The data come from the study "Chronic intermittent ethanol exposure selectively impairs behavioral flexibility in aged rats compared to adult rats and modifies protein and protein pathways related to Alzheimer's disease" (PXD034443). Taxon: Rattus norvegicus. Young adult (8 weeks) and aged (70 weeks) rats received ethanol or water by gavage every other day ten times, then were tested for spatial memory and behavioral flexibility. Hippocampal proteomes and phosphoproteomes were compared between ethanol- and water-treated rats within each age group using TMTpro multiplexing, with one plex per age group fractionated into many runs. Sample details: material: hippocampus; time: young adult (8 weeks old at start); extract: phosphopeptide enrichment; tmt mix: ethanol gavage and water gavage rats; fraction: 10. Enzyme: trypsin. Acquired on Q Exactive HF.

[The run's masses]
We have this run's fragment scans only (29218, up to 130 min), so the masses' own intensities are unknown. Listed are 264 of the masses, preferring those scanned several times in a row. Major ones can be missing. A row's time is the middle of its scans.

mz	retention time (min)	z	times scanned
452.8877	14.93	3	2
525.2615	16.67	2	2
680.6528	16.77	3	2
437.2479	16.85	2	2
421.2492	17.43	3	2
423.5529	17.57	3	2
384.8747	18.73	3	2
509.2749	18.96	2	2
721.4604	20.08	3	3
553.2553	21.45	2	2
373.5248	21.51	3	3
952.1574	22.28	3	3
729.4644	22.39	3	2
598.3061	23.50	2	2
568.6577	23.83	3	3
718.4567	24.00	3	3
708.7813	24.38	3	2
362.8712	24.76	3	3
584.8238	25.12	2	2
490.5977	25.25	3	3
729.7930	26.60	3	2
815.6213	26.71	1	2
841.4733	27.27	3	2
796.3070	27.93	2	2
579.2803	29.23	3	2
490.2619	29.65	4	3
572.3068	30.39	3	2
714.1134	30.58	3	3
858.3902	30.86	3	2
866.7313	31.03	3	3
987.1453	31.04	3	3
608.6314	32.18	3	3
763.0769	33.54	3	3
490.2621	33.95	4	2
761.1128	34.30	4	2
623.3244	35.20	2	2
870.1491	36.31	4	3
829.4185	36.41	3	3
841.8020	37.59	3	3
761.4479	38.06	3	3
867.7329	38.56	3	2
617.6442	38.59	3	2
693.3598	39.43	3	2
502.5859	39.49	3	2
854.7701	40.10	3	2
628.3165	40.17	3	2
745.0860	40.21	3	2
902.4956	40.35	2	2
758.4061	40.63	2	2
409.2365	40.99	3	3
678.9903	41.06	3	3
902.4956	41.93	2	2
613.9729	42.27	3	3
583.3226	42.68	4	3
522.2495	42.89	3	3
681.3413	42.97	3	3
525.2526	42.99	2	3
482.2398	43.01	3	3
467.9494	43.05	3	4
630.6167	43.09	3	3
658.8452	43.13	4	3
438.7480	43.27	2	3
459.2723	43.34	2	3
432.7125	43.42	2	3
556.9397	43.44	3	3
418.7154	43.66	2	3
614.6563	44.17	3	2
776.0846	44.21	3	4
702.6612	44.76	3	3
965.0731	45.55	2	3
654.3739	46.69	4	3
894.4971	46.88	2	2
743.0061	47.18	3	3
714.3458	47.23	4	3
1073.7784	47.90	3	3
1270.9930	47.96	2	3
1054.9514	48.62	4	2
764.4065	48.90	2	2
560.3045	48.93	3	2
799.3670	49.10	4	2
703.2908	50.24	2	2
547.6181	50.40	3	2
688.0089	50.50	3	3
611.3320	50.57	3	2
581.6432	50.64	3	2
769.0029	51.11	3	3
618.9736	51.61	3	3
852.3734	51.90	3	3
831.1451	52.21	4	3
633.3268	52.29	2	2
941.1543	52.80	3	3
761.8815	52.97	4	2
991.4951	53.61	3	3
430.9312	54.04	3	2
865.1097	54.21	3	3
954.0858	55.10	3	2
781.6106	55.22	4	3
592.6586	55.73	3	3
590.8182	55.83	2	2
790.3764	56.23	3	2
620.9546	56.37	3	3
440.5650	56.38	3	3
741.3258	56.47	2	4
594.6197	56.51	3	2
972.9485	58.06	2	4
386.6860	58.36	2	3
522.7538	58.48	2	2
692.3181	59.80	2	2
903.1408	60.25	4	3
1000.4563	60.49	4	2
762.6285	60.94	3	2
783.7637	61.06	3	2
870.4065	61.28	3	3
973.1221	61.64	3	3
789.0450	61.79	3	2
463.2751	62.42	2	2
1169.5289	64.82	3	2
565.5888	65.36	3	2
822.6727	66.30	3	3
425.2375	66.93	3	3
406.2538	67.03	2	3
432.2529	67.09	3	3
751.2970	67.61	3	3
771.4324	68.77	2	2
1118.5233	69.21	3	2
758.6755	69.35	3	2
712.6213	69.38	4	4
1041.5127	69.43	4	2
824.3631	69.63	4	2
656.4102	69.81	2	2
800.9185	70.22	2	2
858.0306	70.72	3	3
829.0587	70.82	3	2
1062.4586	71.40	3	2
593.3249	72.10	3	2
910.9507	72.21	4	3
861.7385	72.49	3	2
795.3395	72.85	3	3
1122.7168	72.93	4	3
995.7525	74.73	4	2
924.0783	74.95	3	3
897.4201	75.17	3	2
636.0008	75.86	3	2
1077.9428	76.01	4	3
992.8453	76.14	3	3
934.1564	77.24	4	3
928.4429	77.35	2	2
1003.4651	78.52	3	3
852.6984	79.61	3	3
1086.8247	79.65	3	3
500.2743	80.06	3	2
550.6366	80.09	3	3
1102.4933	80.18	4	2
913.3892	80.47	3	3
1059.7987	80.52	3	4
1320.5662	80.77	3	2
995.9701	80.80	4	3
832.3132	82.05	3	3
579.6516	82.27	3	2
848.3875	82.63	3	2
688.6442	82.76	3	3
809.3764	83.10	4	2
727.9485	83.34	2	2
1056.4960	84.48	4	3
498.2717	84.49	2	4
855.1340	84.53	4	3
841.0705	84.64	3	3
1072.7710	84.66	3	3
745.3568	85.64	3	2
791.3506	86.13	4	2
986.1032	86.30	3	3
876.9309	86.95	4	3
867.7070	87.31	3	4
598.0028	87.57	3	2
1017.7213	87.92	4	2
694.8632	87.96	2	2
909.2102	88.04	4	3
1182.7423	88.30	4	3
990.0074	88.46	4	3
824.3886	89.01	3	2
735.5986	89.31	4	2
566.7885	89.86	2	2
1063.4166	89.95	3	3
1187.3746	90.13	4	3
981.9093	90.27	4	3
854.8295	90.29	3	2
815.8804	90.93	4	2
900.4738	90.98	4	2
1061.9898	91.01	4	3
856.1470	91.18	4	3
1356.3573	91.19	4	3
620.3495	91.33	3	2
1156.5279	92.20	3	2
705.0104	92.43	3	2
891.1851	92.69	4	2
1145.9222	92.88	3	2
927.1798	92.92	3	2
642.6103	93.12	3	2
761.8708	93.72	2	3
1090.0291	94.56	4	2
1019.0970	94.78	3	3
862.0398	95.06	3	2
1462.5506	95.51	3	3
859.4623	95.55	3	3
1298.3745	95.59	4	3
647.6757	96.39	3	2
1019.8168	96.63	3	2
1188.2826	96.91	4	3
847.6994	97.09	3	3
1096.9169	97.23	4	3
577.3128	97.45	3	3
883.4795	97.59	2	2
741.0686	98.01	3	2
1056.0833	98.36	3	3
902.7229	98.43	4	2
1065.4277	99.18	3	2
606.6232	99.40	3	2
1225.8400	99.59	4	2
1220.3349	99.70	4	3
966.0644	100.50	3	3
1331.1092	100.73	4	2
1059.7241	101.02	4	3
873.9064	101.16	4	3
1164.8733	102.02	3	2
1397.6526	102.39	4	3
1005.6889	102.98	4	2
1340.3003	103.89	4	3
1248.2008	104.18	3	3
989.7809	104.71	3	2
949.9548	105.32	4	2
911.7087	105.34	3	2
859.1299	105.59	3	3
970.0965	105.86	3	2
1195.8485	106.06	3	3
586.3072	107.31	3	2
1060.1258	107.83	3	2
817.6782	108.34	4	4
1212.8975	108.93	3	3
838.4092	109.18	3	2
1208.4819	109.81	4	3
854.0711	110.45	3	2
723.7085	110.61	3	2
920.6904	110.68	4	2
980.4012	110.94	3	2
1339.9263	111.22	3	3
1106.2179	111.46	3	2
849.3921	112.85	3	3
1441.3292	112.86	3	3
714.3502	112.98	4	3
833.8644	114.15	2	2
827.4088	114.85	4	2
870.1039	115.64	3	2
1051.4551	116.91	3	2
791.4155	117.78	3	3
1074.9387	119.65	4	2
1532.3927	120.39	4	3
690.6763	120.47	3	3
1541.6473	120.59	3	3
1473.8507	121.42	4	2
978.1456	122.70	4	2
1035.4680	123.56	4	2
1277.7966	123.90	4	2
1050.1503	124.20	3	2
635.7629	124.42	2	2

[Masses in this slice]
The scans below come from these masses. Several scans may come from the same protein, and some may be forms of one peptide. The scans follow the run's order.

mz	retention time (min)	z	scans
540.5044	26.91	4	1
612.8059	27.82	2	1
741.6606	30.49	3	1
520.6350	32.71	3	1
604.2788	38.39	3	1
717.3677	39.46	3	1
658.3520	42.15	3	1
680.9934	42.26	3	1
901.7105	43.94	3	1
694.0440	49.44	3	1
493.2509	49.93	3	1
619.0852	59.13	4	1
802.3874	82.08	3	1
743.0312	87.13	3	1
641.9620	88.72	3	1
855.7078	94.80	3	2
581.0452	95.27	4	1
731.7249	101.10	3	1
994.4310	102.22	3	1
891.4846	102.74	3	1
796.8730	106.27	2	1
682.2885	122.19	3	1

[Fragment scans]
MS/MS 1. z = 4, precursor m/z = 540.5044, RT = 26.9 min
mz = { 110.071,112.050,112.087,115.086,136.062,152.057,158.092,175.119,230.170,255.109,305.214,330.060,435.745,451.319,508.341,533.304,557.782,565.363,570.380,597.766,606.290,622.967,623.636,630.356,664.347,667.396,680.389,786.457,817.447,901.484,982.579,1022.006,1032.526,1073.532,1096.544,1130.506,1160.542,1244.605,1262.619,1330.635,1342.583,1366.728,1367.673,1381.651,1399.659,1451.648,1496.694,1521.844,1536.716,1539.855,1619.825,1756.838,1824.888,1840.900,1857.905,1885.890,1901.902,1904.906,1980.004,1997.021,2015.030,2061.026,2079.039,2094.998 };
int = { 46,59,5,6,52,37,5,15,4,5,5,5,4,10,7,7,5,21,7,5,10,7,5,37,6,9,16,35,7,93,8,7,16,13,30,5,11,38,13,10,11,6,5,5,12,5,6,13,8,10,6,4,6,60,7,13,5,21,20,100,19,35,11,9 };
Peptide matches:
* (tmtpro)-RHS(ph)SGSM(ox)DDRPSISAR (confidence 40%)
* (tmtpro)-RHSSGS(ph)M(ox)DDRPSISAR (confidence 25%)
* (tmtpro)-RHSS(ph)GSM(ox)DDRPSISAR (confidence 25%)
Positional isomers that this scan does not fully resolve.
From: Small G protein signaling modulator 1 (Sgsm1, A0A8I6A6E1)
Assignments, taking the likeliest candidate:
175.119: y1
533.304: y5
630.356: y6
786.457: y7
901.484: y8
158.092: y1-NH3
1330.635: y13-CH4SO
667.396: b3-H3PO4
1160.542: b8-H3PO4
570.380: a2
110.071: Imm-H
112.087: Imm-R-NH3
305.214: intact tag

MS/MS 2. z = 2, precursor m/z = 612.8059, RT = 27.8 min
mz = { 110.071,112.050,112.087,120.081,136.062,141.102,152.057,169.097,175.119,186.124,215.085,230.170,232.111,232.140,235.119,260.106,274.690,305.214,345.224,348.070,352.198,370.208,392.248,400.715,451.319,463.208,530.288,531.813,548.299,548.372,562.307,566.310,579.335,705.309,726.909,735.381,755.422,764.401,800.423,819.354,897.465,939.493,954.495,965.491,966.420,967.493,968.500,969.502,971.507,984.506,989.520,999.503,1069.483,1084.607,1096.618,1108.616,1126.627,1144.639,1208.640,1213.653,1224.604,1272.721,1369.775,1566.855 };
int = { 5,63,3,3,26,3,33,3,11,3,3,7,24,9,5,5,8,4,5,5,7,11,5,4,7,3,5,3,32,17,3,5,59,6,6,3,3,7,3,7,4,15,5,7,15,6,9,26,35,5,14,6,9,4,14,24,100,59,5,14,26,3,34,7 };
Peptide matches:
* (tmtpro)-SSS(ph)PHLGR (confidence 85%)
* (tmtpro)-SS(ph)SPHLGR (confidence 10%)
Positional isomers that this scan does not fully resolve.
From: non-specific serine/threonine protein kinase (Ttbk2, A0A8I6AER0)
Assignments, taking the likeliest candidate:
175.119: y1
232.140: y2
345.224: y3
579.335: y5
392.248: b1
562.307: y5-NH3
548.299: b3-H3PO4
1224.604: prec
110.071: Imm-H
112.087: Imm-R-NH3
305.214: intact tag

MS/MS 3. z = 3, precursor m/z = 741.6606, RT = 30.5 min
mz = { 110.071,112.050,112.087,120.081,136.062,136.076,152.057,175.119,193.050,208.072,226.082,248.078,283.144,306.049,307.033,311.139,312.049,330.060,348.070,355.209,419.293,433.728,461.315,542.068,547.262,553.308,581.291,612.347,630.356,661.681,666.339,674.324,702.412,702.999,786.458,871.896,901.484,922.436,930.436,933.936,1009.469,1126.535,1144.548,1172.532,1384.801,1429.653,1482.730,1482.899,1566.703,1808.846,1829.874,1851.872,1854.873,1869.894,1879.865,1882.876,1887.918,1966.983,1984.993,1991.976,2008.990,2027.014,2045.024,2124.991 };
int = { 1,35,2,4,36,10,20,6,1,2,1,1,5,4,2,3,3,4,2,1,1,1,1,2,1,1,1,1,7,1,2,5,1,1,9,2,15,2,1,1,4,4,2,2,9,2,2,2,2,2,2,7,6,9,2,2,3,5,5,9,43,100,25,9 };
Peptide matches:
* (tmtpro)-RHS(ph)SGS(ph)MDDRPSISAR (confidence 30%)
* (tmtpro)-RHSS(ph)GS(ph)MDDRPSISAR (confidence 30%)
* (tmtpro)-RHS(ph)S(ph)GSMDDRPSISAR (confidence 25%)
Positional isomers that this scan does not fully resolve.
From: Small G protein signaling modulator 1 (Sgsm1, A0A8I6A6E1)
Assignments, taking the likeliest candidate:
175.119: y1
630.356: y6
786.458: y7
901.484: y8
461.315: b1
612.347: y6-H2O
110.071: Imm-H
112.087: Imm-R-NH3

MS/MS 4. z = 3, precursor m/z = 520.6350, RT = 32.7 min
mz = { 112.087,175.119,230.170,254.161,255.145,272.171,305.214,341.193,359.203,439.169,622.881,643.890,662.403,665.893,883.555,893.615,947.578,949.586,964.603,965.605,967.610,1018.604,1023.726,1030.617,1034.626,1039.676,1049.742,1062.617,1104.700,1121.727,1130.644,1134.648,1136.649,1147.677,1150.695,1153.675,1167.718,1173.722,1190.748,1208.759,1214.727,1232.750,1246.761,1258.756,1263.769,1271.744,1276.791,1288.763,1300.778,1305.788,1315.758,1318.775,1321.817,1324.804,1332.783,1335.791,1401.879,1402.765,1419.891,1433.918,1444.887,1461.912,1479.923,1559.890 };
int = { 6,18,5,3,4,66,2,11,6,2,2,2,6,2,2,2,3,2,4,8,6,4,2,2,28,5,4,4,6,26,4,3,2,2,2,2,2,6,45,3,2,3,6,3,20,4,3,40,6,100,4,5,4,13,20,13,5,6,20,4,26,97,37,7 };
Peptide matches:
* (tmtpro)-K(tmtpro)RLDS(ph)PR (confidence 98%)
From: Isoform 3 of Breast carcinoma-amplified sequence 1 homolog (Bcas1, Q3ZB98-3) (or a close relative)
Assignments:
175.119: y1
272.171: y2
439.169: y3
893.615: b2
1121.727: b4
254.161: y2-H2O
255.145: y2-NH3
341.193: y3-H3PO4
1104.700: b4-NH3
1190.748: b5-H3PO4
1559.890: prec
112.087: Imm-R-NH3
305.214: intact tag

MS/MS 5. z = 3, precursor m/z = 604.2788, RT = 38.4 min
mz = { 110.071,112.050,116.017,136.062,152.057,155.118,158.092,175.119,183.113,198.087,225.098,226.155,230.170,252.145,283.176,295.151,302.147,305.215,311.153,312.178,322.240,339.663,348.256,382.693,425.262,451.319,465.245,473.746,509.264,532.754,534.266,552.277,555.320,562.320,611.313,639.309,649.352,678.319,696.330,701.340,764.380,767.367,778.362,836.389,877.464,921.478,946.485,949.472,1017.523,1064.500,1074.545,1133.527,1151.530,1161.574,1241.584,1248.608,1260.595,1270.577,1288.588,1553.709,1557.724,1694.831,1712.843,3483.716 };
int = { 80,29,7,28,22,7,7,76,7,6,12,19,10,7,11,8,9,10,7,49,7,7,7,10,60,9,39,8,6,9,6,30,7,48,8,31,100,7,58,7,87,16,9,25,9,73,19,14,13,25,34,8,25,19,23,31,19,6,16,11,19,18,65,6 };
Peptide matches:
* (tmtpro)-C(cam)SSGAS(ph)LDSHLHR (confidence 99%)
From: Small G protein signaling modulator 1 (Sgsm1, A0A8I6A6E1)
Assignments:
175.119: y1
312.178: y2
425.262: y3
562.320: y4
649.352: y5
764.380: y6
382.693: y6²⁺
877.464: y7
465.245: b1
552.277: b2
639.309: b3
696.330: b4
767.367: b5
158.092: y1-NH3
295.151: y2-NH3
946.485: y8-H3PO4
473.746: y8-H3PO4²⁺
1017.523: y9-H3PO4
509.264: y9-H3PO4²⁺
1074.545: y10-H3PO4
1161.574: y11-H3PO4
1248.608: y12-H3PO4
534.266: b2-H2O
678.319: b4-H2O
836.389: b6-H3PO4
949.472: b7-H3PO4
1064.500: b8-H3PO4
1151.530: b9-H3PO4
1288.588: b10-H3PO4
701.340: b11-H3PO4²⁺
611.313: a3
225.098: int SH
110.071: Imm-H
305.215: intact tag

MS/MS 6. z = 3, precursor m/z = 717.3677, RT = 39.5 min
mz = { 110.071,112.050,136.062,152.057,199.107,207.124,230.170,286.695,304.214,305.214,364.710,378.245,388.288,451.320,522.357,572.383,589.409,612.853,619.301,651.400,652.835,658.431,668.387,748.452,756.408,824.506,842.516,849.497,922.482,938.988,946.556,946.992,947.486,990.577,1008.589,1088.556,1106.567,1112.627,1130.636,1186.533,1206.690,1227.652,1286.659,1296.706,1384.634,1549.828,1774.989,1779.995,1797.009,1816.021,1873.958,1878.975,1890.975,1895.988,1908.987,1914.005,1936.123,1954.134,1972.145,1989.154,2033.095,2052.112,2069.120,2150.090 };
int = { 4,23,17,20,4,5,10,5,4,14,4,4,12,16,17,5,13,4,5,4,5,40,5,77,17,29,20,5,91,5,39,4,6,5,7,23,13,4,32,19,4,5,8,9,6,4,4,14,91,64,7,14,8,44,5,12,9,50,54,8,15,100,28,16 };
Peptide matches: no peptide assigned

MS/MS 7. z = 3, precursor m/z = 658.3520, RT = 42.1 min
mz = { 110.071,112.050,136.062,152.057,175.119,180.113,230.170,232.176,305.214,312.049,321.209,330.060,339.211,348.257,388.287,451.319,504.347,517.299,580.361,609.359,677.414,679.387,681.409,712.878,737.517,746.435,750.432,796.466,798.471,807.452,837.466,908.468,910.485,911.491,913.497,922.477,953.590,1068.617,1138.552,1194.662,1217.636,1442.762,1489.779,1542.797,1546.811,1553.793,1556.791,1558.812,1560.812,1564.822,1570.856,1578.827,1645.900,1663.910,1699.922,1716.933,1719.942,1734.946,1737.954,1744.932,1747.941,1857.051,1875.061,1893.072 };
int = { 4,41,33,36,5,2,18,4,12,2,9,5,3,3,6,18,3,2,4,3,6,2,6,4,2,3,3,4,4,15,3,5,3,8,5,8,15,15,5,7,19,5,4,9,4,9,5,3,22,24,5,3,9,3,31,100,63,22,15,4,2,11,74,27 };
Peptide matches:
* (tmtpro)-K(tmtpro)TDDGS(ph)TEK(tmtpro) (confidence 90%)
From: Scaffold attachment factor B1 (Safb, O88453)
Assignments:
451.319: y1
580.361: y2
681.409: y3
737.517: b1
953.590: b3
1068.617: b4
750.432: y4-H3PO4
807.452: y5-H3PO4
922.477: y6-H3PO4
1138.552: y8-H3PO4
1194.662: b6-H3PO4
712.878: b8-H3PO4²⁺
305.214: intact tag

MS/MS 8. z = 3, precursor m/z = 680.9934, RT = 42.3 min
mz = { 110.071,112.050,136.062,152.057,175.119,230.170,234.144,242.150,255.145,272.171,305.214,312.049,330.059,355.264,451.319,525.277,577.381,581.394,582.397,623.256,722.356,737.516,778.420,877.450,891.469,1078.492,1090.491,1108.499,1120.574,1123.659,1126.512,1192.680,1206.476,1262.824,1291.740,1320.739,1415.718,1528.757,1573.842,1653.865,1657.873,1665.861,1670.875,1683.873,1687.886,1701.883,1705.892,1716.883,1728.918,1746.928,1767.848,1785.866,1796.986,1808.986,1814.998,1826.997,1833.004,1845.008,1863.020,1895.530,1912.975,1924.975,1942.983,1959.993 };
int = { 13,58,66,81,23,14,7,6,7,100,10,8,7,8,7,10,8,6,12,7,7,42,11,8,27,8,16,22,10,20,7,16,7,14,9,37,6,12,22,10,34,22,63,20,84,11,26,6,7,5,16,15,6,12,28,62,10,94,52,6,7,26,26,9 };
Peptide matches:
* (tmtpro)-K(tmtpro)PSSDS(ph)QPSS(ph)PR (confidence 80%)
* (tmtpro)-K(tmtpro)PSSDS(ph)QPS(ph)SPR (confidence 15%)
Positional isomers that this scan does not fully resolve.
From: Rho GTPase-activating protein 39 (Arhgap39, A6HSD4)
Assignments, taking the likeliest candidate:
175.119: y1
272.171: y2
623.256: y5
737.516: b1
1123.659: b5
255.145: y2-NH3
525.277: y5-H3PO4
1206.476: y11-H3PO4
1192.680: b6-H3PO4
1320.739: b7-H3PO4
305.214: intact tag

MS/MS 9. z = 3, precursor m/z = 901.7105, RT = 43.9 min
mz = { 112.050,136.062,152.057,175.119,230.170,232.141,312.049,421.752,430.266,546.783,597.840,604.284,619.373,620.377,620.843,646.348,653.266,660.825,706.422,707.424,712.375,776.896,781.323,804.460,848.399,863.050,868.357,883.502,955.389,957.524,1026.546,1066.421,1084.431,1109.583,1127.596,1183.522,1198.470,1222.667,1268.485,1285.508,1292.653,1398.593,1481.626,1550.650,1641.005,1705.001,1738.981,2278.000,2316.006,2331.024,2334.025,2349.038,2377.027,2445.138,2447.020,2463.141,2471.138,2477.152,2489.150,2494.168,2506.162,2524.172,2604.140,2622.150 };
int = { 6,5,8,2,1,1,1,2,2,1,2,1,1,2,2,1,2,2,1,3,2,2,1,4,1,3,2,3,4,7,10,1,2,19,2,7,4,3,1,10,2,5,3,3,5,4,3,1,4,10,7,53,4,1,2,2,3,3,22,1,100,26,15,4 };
Peptide matches:
* (tmtpro)-MLHRDS(ph)T(ph)ISNESSQSC(cam)SSGR (confidence 90%)
From: Small G protein signaling modulator 1 (Sgsm1, A0A8I6A6E1)
Assignments:
175.119: y1
232.141: y2
653.266: y6
781.323: y7
868.357: y8
955.389: y9
1084.431: y10
1198.470: y11
1285.508: y12
1398.593: y13
421.752: b4²⁺
957.524: b5
1066.421: y10-H2O
1268.485: y12-NH3
1481.626: y14-H3PO4
1026.546: b6-H3PO4
604.284: b7-H3PO4²⁺
660.825: b8-H3PO4²⁺

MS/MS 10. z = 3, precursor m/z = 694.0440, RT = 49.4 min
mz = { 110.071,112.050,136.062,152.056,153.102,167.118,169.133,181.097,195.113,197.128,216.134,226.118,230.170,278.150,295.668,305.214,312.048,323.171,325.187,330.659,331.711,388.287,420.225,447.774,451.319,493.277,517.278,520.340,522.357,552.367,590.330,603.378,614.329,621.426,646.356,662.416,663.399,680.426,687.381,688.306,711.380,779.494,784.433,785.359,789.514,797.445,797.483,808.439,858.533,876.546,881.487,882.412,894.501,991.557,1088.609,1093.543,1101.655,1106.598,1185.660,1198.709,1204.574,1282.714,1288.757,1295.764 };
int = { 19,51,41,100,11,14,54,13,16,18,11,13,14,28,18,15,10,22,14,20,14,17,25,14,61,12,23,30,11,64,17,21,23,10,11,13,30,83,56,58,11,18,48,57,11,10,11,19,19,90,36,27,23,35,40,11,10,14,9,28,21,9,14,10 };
Peptide matches: no confident match

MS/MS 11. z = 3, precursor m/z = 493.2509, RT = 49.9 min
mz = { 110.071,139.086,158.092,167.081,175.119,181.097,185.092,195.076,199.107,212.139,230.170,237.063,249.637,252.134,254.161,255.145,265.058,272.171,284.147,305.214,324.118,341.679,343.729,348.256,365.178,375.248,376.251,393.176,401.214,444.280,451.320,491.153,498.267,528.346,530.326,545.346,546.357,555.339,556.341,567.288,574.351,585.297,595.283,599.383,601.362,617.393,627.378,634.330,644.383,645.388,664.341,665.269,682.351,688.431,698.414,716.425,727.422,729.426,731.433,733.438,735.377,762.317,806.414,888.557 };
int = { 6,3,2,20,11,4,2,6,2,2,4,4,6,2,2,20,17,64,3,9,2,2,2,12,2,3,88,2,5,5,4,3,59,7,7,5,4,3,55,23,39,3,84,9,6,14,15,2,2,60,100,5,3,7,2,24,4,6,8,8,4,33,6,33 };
Peptide matches:
* (tmtpro)-APTAAPS(ph)PEPR (confidence 99%)
From: Scaffold attachment factor B1 (Safb, O88453)
Assignments:
175.119: y1
272.171: y2
401.214: y3
498.267: y4
249.637: y4²⁺
665.269: y5
762.317: y6
376.251: b1
574.351: b3
645.388: b4
716.425: b5
158.092: y1-NH3
254.161: y2-H2O
255.145: y2-NH3
567.288: y5-H3PO4
284.147: y5-H3PO4²⁺
664.341: y6-H3PO4
735.377: y7-H3PO4
806.414: y8-H3PO4
556.341: b3-H2O
627.378: b4-H2O
698.414: b5-H2O
348.256: a1
546.357: a3
617.393: a4
688.431: a5
181.097: int PT-H2O
199.107: int PT
237.063: int PS(ph)-CO
265.058: int PS(ph)
491.153: int PS(ph)PE
305.214: intact tag

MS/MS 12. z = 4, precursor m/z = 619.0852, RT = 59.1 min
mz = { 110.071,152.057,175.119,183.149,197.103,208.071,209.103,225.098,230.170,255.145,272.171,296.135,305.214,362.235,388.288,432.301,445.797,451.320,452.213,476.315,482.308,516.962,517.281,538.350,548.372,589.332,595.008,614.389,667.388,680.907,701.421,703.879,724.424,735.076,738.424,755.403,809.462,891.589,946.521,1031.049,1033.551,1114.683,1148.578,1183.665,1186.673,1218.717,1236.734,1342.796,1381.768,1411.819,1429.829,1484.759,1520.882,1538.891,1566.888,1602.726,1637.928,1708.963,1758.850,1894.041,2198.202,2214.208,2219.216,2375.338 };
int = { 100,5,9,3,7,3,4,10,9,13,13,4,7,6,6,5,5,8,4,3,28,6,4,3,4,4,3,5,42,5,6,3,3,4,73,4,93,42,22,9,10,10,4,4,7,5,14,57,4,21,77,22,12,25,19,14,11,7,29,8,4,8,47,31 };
Peptide matches:
* (tmtpro)-GPK(tmtpro)PGS(ph)LDSHAAGQPLPR (confidence 99%)
From: Phosphoinositide phospholipase C (Plch2, A0A8I6GLE1)
Assignments:
175.119: y1
272.171: y2
482.308: y4
667.388: y6
738.424: y7
809.462: y8
946.521: y9
1033.551: y10
517.281: y10²⁺
1148.578: y11
362.235: b1
891.589: b3
255.145: y2-NH3
1484.759: y15-H3PO4
1114.683: b6-H3PO4
614.389: b7-H3PO4²⁺
1342.796: b8-H3PO4
1429.829: b9-H3PO4
755.403: b9-H2O²⁺
1566.888: b10-H3PO4
1637.928: b11-H3PO4
1708.963: b12-H3PO4
1894.041: b14-H3PO4
197.103: int SH-CO
209.103: int HA
225.098: int SH
296.135: int SHA
110.071: Imm-H
305.214: intact tag

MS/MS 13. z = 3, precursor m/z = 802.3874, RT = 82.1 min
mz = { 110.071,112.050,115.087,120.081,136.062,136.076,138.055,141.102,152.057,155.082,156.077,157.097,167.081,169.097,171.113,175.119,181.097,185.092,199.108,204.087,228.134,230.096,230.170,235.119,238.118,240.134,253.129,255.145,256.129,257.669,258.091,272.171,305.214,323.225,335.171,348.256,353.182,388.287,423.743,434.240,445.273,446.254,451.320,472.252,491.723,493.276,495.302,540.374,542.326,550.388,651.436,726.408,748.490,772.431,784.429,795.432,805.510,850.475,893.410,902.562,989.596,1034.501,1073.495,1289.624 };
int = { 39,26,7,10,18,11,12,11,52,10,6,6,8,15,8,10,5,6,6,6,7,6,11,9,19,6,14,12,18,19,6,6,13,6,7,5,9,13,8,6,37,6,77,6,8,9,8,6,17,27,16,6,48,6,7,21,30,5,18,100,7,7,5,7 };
Peptide matches:
* (tmtpro)-AS(ph)PPSS(ph)PC(cam)PASPGPTVK(tmtpro) (confidence 95%)
From: Solute carrier family 7 (Cationic amino acid transporter, y+ system), member 4 (Slc7a4, F7FP86)
Assignments:
451.320: y1
550.388: y2
651.436: y3
748.490: y4
805.510: y5
902.562: y6
989.596: y7
495.302: y7²⁺
445.273: b2-H3PO4
542.326: b3-H3PO4
726.408: b5-H3PO4
893.410: b6-H3PO4
348.256: a1
141.102: int PA-CO
155.082: int PG
157.097: int PS-CO
167.081: int PS-H2O
169.097: int PA
171.113: int PT-CO
181.097: int PT-H2O
185.092: int PS
199.108: int PT
230.096: int PC(cam)-CO
238.118: int PAS-H2O
256.129: int PAS
258.091: int PC(cam)
353.182: int PASP
305.214: intact tag

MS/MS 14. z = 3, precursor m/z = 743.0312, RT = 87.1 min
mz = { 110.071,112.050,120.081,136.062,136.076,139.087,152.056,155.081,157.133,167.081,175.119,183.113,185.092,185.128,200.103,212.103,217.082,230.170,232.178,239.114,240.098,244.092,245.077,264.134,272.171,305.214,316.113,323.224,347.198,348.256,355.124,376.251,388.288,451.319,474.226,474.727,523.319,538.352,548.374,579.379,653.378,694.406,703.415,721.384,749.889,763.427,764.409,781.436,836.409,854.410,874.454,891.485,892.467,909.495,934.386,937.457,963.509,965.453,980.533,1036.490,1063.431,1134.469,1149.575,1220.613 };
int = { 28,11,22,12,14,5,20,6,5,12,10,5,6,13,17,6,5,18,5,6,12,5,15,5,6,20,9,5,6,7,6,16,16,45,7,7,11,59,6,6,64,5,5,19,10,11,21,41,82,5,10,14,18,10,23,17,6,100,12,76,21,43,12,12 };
Peptide matches:
* (tmtpro)-AFS(ph)EDEALAQQDSK(tmtpro) (confidence 99%)
From: Rho GTPase-activating protein 39 (Arhgap39, A6HSD4)
Assignments:
451.319: y1
538.352: y2
653.378: y3
781.436: y4
909.495: y5
980.533: y6
376.251: b1
523.319: b2
934.386: b5
1063.431: b6
1134.469: b7
763.427: y4-H2O
764.409: y4-NH3
891.485: y5-H2O
892.467: y5-NH3
963.509: y6-NH3
721.384: b4-H3PO4
836.409: b5-H3PO4
965.453: b6-H3PO4
1036.490: b7-H3PO4
1149.575: b8-H3PO4
1220.613: b9-H3PO4
348.256: a1
157.133: int AL-CO
185.128: int AL
200.103: int AQ
217.082: int ED-CO
244.092: int QD
245.077: int ED
316.113: int DEA
120.081: Imm-F
305.214: intact tag

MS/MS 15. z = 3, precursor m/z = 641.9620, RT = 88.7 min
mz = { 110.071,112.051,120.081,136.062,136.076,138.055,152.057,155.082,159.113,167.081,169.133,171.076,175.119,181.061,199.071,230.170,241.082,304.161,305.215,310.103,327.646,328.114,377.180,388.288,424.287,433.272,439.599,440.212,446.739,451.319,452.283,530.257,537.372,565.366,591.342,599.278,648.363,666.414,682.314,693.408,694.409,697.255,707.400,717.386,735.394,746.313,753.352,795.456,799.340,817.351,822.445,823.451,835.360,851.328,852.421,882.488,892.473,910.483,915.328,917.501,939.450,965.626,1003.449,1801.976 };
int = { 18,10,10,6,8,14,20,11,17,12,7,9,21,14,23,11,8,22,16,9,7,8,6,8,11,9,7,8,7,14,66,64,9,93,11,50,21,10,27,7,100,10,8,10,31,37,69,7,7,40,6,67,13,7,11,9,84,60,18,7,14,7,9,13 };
Peptide matches:
* (tmtpro)-FLEESVAM(ox)S(ph)PEER (confidence 99%)
From: Ubiquitin carboxyl-terminal hydrolase isozyme L3 (Uchl3, Q91Y78)
Assignments:
175.119: y1
304.161: y2
530.257: y4
697.255: y5
915.328: y7
452.283: b1
565.366: b2
694.409: b3
823.451: b4
910.483: b5
599.278: y5-H3PO4
746.313: y6-H3PO4
817.351: y7-H3PO4
851.328: y7-CH4SO
1003.449: y9-H3PO4
892.473: b5-H2O
424.287: a1
537.372: a2
666.414: a3
795.456: a4
882.488: a5
120.081: Imm-F
305.215: intact tag

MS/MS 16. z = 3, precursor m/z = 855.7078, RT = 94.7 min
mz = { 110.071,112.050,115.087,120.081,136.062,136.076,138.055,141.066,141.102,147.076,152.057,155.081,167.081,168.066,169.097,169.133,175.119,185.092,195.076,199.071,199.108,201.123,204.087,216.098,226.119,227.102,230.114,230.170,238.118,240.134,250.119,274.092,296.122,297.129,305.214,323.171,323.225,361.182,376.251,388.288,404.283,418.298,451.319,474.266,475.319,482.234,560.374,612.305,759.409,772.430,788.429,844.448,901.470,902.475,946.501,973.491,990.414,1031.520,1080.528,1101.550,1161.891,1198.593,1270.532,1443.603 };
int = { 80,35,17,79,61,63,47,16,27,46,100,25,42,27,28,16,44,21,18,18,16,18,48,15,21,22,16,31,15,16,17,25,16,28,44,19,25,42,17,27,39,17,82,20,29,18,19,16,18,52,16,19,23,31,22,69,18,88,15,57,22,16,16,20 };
Peptide matches:
* (tmtpro)-VAQS(ph)DGEES(ph)PAEEGQLLGER (confidence 99%)
From: Protein transport protein Sec31A (Sec31a, Q9Z2Q1)
Assignments:
175.119: y1
361.182: y3
474.266: y4
772.430: y7
901.470: y8
1101.550: y10
1198.593: y11
404.283: b1
475.319: b2
844.448: b6-H3PO4
973.491: b7-H3PO4
305.214: intact tag

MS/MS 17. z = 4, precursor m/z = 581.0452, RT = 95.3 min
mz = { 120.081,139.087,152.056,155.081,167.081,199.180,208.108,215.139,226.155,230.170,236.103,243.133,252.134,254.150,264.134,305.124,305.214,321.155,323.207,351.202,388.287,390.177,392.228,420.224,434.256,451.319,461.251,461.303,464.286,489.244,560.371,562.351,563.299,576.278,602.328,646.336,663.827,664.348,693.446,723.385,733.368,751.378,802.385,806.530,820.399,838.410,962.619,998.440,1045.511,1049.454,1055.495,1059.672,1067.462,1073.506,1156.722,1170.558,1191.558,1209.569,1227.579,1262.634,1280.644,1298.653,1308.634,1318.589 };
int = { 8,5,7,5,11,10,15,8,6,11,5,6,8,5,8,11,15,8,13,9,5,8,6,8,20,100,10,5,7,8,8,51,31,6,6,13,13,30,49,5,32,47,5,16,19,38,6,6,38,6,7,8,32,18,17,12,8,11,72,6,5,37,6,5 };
Peptide matches:
* (tmtpro)-EETSSC(cam)S(ph)PPGVLLEK(tmtpro) (confidence 99%)
From: Rho GTPase-activating protein 39 (Arhgap39, A6HSD4)
Assignments:
451.319: y1
693.446: y3
806.530: y4
962.619: y6
1059.672: y7
1156.722: y8
434.256: b1
563.299: b2
664.348: b3
751.378: b4
838.410: b5
998.440: b6
562.351: y2-H2O
646.336: b3-H2O
733.368: b4-H2O
820.399: b5-H2O
1067.462: b7-H3PO4
1318.589: b10-H3PO4
723.385: a4
155.081: int PG
215.139: int LE-CO
243.133: int LE
252.134: int PPG
254.150: int PGV
351.202: int PPGV
464.286: int PPGVL
305.214: intact tag

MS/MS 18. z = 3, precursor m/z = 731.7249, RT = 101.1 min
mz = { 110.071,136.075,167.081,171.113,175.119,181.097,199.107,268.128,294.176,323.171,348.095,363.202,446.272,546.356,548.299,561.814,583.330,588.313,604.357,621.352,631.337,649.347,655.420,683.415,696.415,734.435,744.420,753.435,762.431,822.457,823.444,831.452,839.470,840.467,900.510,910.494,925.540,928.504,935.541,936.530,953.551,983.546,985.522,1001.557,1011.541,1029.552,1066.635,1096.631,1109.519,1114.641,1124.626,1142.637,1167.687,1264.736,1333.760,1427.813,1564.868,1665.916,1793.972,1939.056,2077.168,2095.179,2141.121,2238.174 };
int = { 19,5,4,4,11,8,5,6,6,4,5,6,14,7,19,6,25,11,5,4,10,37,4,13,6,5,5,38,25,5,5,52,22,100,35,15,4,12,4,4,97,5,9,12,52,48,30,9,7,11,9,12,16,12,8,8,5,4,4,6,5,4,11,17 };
Peptide matches:
* (tmtpro)-DQTLS(ph)PTIISGLHSIAR (confidence 99%)
From: Protein transport protein Sec31A (Sec31a, Q9Z2Q1)
Assignments:
175.119: y1
446.272: y4
583.330: y5
696.415: y6
753.435: y7
840.467: y8
953.551: y9
1066.635: y10
1167.687: y11
1264.736: y12
823.444: y15²⁺
548.299: b2
649.347: b3
762.431: b4
822.457: y8-H2O
935.541: y9-H2O
936.530: y9-NH3
1333.760: y13-H3PO4
631.337: b3-H2O
744.420: b4-H2O
831.452: b5-H3PO4
928.504: b6-H3PO4
1029.552: b7-H3PO4
1109.519: b7-H2O
1142.637: b8-H3PO4
621.352: a3
734.435: a4
171.113: int GL
181.097: int PT-H2O
199.107: int PT
110.071: Imm-H

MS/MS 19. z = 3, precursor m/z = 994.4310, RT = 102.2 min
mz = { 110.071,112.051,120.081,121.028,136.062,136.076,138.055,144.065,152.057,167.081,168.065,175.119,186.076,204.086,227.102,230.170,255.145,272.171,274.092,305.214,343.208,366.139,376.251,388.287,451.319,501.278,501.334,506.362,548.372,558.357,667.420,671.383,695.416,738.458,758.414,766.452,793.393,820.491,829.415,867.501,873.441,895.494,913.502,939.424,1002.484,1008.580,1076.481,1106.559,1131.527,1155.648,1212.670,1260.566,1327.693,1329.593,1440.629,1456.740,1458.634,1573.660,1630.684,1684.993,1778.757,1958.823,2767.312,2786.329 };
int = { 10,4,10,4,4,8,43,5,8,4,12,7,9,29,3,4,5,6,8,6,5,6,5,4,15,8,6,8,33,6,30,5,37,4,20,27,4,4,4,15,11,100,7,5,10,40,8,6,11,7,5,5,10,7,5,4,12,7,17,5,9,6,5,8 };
Peptide matches:
* (tmtpro)-ALS(ph)HAELFGDES(ph)EEEDSGLGTAPR (confidence 99%)
From: REX1, RNA exonuclease 1 homolog (S. cerevisiae), isoform CRA_a (Rexo1, A6K8J6)
Assignments:
175.119: y1
272.171: y2
343.208: y3
501.278: y5
671.383: y7
758.414: y8
873.441: y9
1002.484: y10
1131.527: y11
1260.566: y12
376.251: b1
793.393: b4
1106.559: b7
255.145: y2-NH3
1329.593: y13-H3PO4
1458.634: y14-H3PO4
1573.660: y15-H3PO4
1630.684: y16-H3PO4
558.357: b3-H3PO4
695.416: b4-H3PO4
766.452: b5-H3PO4
895.494: b6-H3PO4
1008.580: b7-H3PO4
1155.648: b8-H3PO4
1212.670: b9-H3PO4
1327.693: b10-H3PO4
1456.740: b11-H3PO4
110.071: Imm-H
120.081: Imm-F
305.214: intact tag

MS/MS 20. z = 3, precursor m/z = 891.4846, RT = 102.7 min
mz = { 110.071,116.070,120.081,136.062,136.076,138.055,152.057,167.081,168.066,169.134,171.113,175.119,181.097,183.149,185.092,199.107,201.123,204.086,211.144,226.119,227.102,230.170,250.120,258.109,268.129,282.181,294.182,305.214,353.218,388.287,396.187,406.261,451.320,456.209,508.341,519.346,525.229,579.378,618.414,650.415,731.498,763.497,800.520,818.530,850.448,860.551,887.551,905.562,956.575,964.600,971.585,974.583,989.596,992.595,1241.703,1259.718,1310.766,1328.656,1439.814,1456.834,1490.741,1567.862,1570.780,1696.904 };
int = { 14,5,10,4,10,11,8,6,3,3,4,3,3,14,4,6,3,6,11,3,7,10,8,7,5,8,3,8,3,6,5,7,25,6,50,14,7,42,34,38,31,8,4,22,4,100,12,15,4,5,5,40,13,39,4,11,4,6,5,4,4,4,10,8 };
Peptide matches:
* (tmtpro)-TLVLSSSPTS(ph)PTQEPLAAGK(tmtpro) (confidence 80%)
* (tmtpro)-TLVLSSSPT(ph)SPTQEPLAAGK(tmtpro) (confidence 10%)
Positional isomers that this scan does not fully resolve.
From: Rab-3A-interacting protein (Rab3ip, Q62739)
Assignments, taking the likeliest candidate:
451.320: y1
508.341: y2
579.378: y3
650.415: y4
763.497: y5
860.551: y6
989.596: y7
406.261: b1
519.346: b2
618.414: b3
731.498: b4
818.530: b5
905.562: b6
992.595: b7
971.585: y7-H2O
800.520: b5-H2O
887.551: b6-H2O
974.583: b7-H2O
1259.718: b10-H3PO4
964.600: a7
167.081: int SP-H2O
171.113: int PT-CO
181.097: int PT-H2O
183.149: int PL-CO
185.092: int SP
199.107: int PT
201.123: int LS
211.144: int PL
227.102: int EP
258.109: int QE
282.181: int PLA
353.218: int PLAA
456.209: int PTQE
305.214: intact tag

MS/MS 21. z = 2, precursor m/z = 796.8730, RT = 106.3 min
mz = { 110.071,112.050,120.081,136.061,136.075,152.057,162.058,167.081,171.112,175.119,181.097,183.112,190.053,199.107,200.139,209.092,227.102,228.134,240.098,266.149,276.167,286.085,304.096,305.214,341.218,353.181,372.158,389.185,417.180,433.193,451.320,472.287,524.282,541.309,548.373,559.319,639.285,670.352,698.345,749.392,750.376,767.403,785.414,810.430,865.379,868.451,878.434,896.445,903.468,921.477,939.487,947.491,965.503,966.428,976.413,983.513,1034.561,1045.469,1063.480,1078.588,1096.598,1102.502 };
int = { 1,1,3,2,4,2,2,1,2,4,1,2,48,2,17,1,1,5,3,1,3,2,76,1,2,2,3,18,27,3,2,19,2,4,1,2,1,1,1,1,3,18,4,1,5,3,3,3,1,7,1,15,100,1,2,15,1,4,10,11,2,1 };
Peptide matches:
* (ac)-M(ox)NLLPTPES(ph)PVTR (confidence 99%)
From: Proteasome 26S subunit, ATPase 3 (Psmc3, A0A8I5ZUG8)
Assignments:
175.119: y1
276.167: y2
472.287: y4
639.285: y5
865.379: y7
433.193: y7²⁺
966.428: y8
1063.480: y9
190.053: b1
304.096: b2
417.180: b3
541.309: y5-H3PO4
670.352: y6-H3PO4
767.403: y7-H3PO4
868.451: y8-H3PO4
965.503: y9-H3PO4
1045.469: y9-H2O
1078.588: y10-H3PO4
240.098: b2-CH4SO
286.085: b2-H2O
353.181: b3-CH4SO
162.058: a1
389.185: a3
171.112: int PT-CO
181.097: int PT-H2O
199.107: int PT
200.139: int NL-CO
209.092: int PE-H2O
227.102: int PE
228.134: int NL
341.218: int NLL

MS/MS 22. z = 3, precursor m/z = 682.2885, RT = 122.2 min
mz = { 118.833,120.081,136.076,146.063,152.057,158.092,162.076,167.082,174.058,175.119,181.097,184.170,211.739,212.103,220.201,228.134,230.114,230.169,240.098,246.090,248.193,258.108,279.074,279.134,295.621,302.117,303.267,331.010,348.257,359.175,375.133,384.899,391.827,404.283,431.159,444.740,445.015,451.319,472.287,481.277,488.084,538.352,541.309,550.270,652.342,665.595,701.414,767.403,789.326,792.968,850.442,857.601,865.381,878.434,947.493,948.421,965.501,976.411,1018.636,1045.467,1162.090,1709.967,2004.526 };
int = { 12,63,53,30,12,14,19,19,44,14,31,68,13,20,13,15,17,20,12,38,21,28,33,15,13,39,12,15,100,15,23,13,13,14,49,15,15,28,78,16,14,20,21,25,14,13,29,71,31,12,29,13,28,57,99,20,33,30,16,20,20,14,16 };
Compared with scan 21, this peptide measures about 452.11 Da heavier. The peaks in common include scan 21's y1, y4 and y7.
Peptide matches:
* (ac)-MQEMNLLPT(ph)PES(ph)PVTR (confidence 99%)
From: Proteasome 26S subunit, ATPase 3 (Psmc3, A0A8I5ZUG8)
Assignments:
175.119: y1
472.287: y4
865.381: y7
174.058: b1
302.117: b2
431.159: b3
789.326: b6
158.092: y1-NH3
228.134: y4-NH3²⁺
541.309: y5-H3PO4
767.403: y7-H3PO4
948.421: y8-H3PO4
1045.467: y9-H3PO4
146.063: a1
359.175: int MNL
375.133: int EMN

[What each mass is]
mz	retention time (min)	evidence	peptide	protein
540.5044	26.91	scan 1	(tmtpro)-RHS(ph)SGSM(ox)DDRPSISAR (site uncertain)	Sgsm1
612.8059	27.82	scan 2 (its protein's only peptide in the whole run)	(tmtpro)-SSS(ph)PHLGR (site uncertain)	Ttbk2 (rests on one peptide)
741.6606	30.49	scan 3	(tmtpro)-RHS(ph)SGS(ph)MDDRPSISAR (site uncertain)	Sgsm1
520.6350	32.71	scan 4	(tmtpro)-K(tmtpro)RLDS(ph)PR	Bcas1 (or a close relative)
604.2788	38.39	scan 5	(tmtpro)-C(cam)SSGAS(ph)LDSHLHR	Sgsm1
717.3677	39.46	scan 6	no label	-
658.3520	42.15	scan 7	(tmtpro)-K(tmtpro)TDDGS(ph)TEK(tmtpro)	Safb
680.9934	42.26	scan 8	(tmtpro)-K(tmtpro)PSSDS(ph)QPSS(ph)PR (site uncertain)	Arhgap39
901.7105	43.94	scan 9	(tmtpro)-MLHRDS(ph)T(ph)ISNESSQSC(cam)SSGR	Sgsm1
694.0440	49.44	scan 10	no label	-
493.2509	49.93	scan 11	(tmtpro)-APTAAPS(ph)PEPR	Safb
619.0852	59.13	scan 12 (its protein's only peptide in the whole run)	(tmtpro)-GPK(tmtpro)PGS(ph)LDSHAAGQPLPR	Plch2 (rests on one peptide)
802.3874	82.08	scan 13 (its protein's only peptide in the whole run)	(tmtpro)-AS(ph)PPSS(ph)PC(cam)PASPGPTVK(tmtpro)	Slc7a4 (rests on one peptide)
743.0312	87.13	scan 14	(tmtpro)-AFS(ph)EDEALAQQDSK(tmtpro)	Arhgap39
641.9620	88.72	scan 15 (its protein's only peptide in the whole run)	(tmtpro)-FLEESVAM(ox)S(ph)PEER	Uchl3 (rests on one peptide)
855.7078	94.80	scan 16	(tmtpro)-VAQS(ph)DGEES(ph)PAEEGQLLGER	Sec31a
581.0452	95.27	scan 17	(tmtpro)-EETSSC(cam)S(ph)PPGVLLEK(tmtpro)	Arhgap39
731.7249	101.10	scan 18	(tmtpro)-DQTLS(ph)PTIISGLHSIAR	Sec31a
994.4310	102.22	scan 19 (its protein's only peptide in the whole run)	(tmtpro)-ALS(ph)HAELFGDES(ph)EEEDSGLGTAPR	Rexo1 (rests on one peptide)
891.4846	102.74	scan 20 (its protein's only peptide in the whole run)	(tmtpro)-TLVLSSSPTS(ph)PTQEPLAAGK(tmtpro) (site uncertain)	Rab3ip (rests on one peptide)
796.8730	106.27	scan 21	(ac)-M(ox)NLLPTPES(ph)PVTR	Psmc3
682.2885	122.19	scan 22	(ac)-MQEMNLLPT(ph)PES(ph)PVTR	Psmc3

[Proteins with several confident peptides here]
- Scans 1, 3, 5 and 9: 3 peptides of Small G protein signaling modulator 1 (Sgsm1, A0A8I6A6E1). These scans cover residues 227-242 and 683-715 of its 1148 residues.
- Scans 7 and 11: 2 peptides of Scaffold attachment factor B1 (Safb, O88453). These scans cover residues 360-370 and 549-557 of its 931 residues.
- Scans 8, 14 and 17: 3 peptides of Rho GTPase-activating protein 39 (Arhgap39, A6HSD4). These scans cover residues 165-179, 292-303 and 597-610 of its 1203 residues.
- Scans 16 and 18: 2 peptides of Protein transport protein Sec31A (Sec31a, Q9Z2Q1). These scans cover residues 523-542 and 1188-1204 of its 1249 residues.
- Scans 21 and 22: 2 peptides of Proteasome 26S subunit, ATPase 3 (Psmc3, A0A8I5ZUG8). These scans cover residues 1-16 of its 449 residues.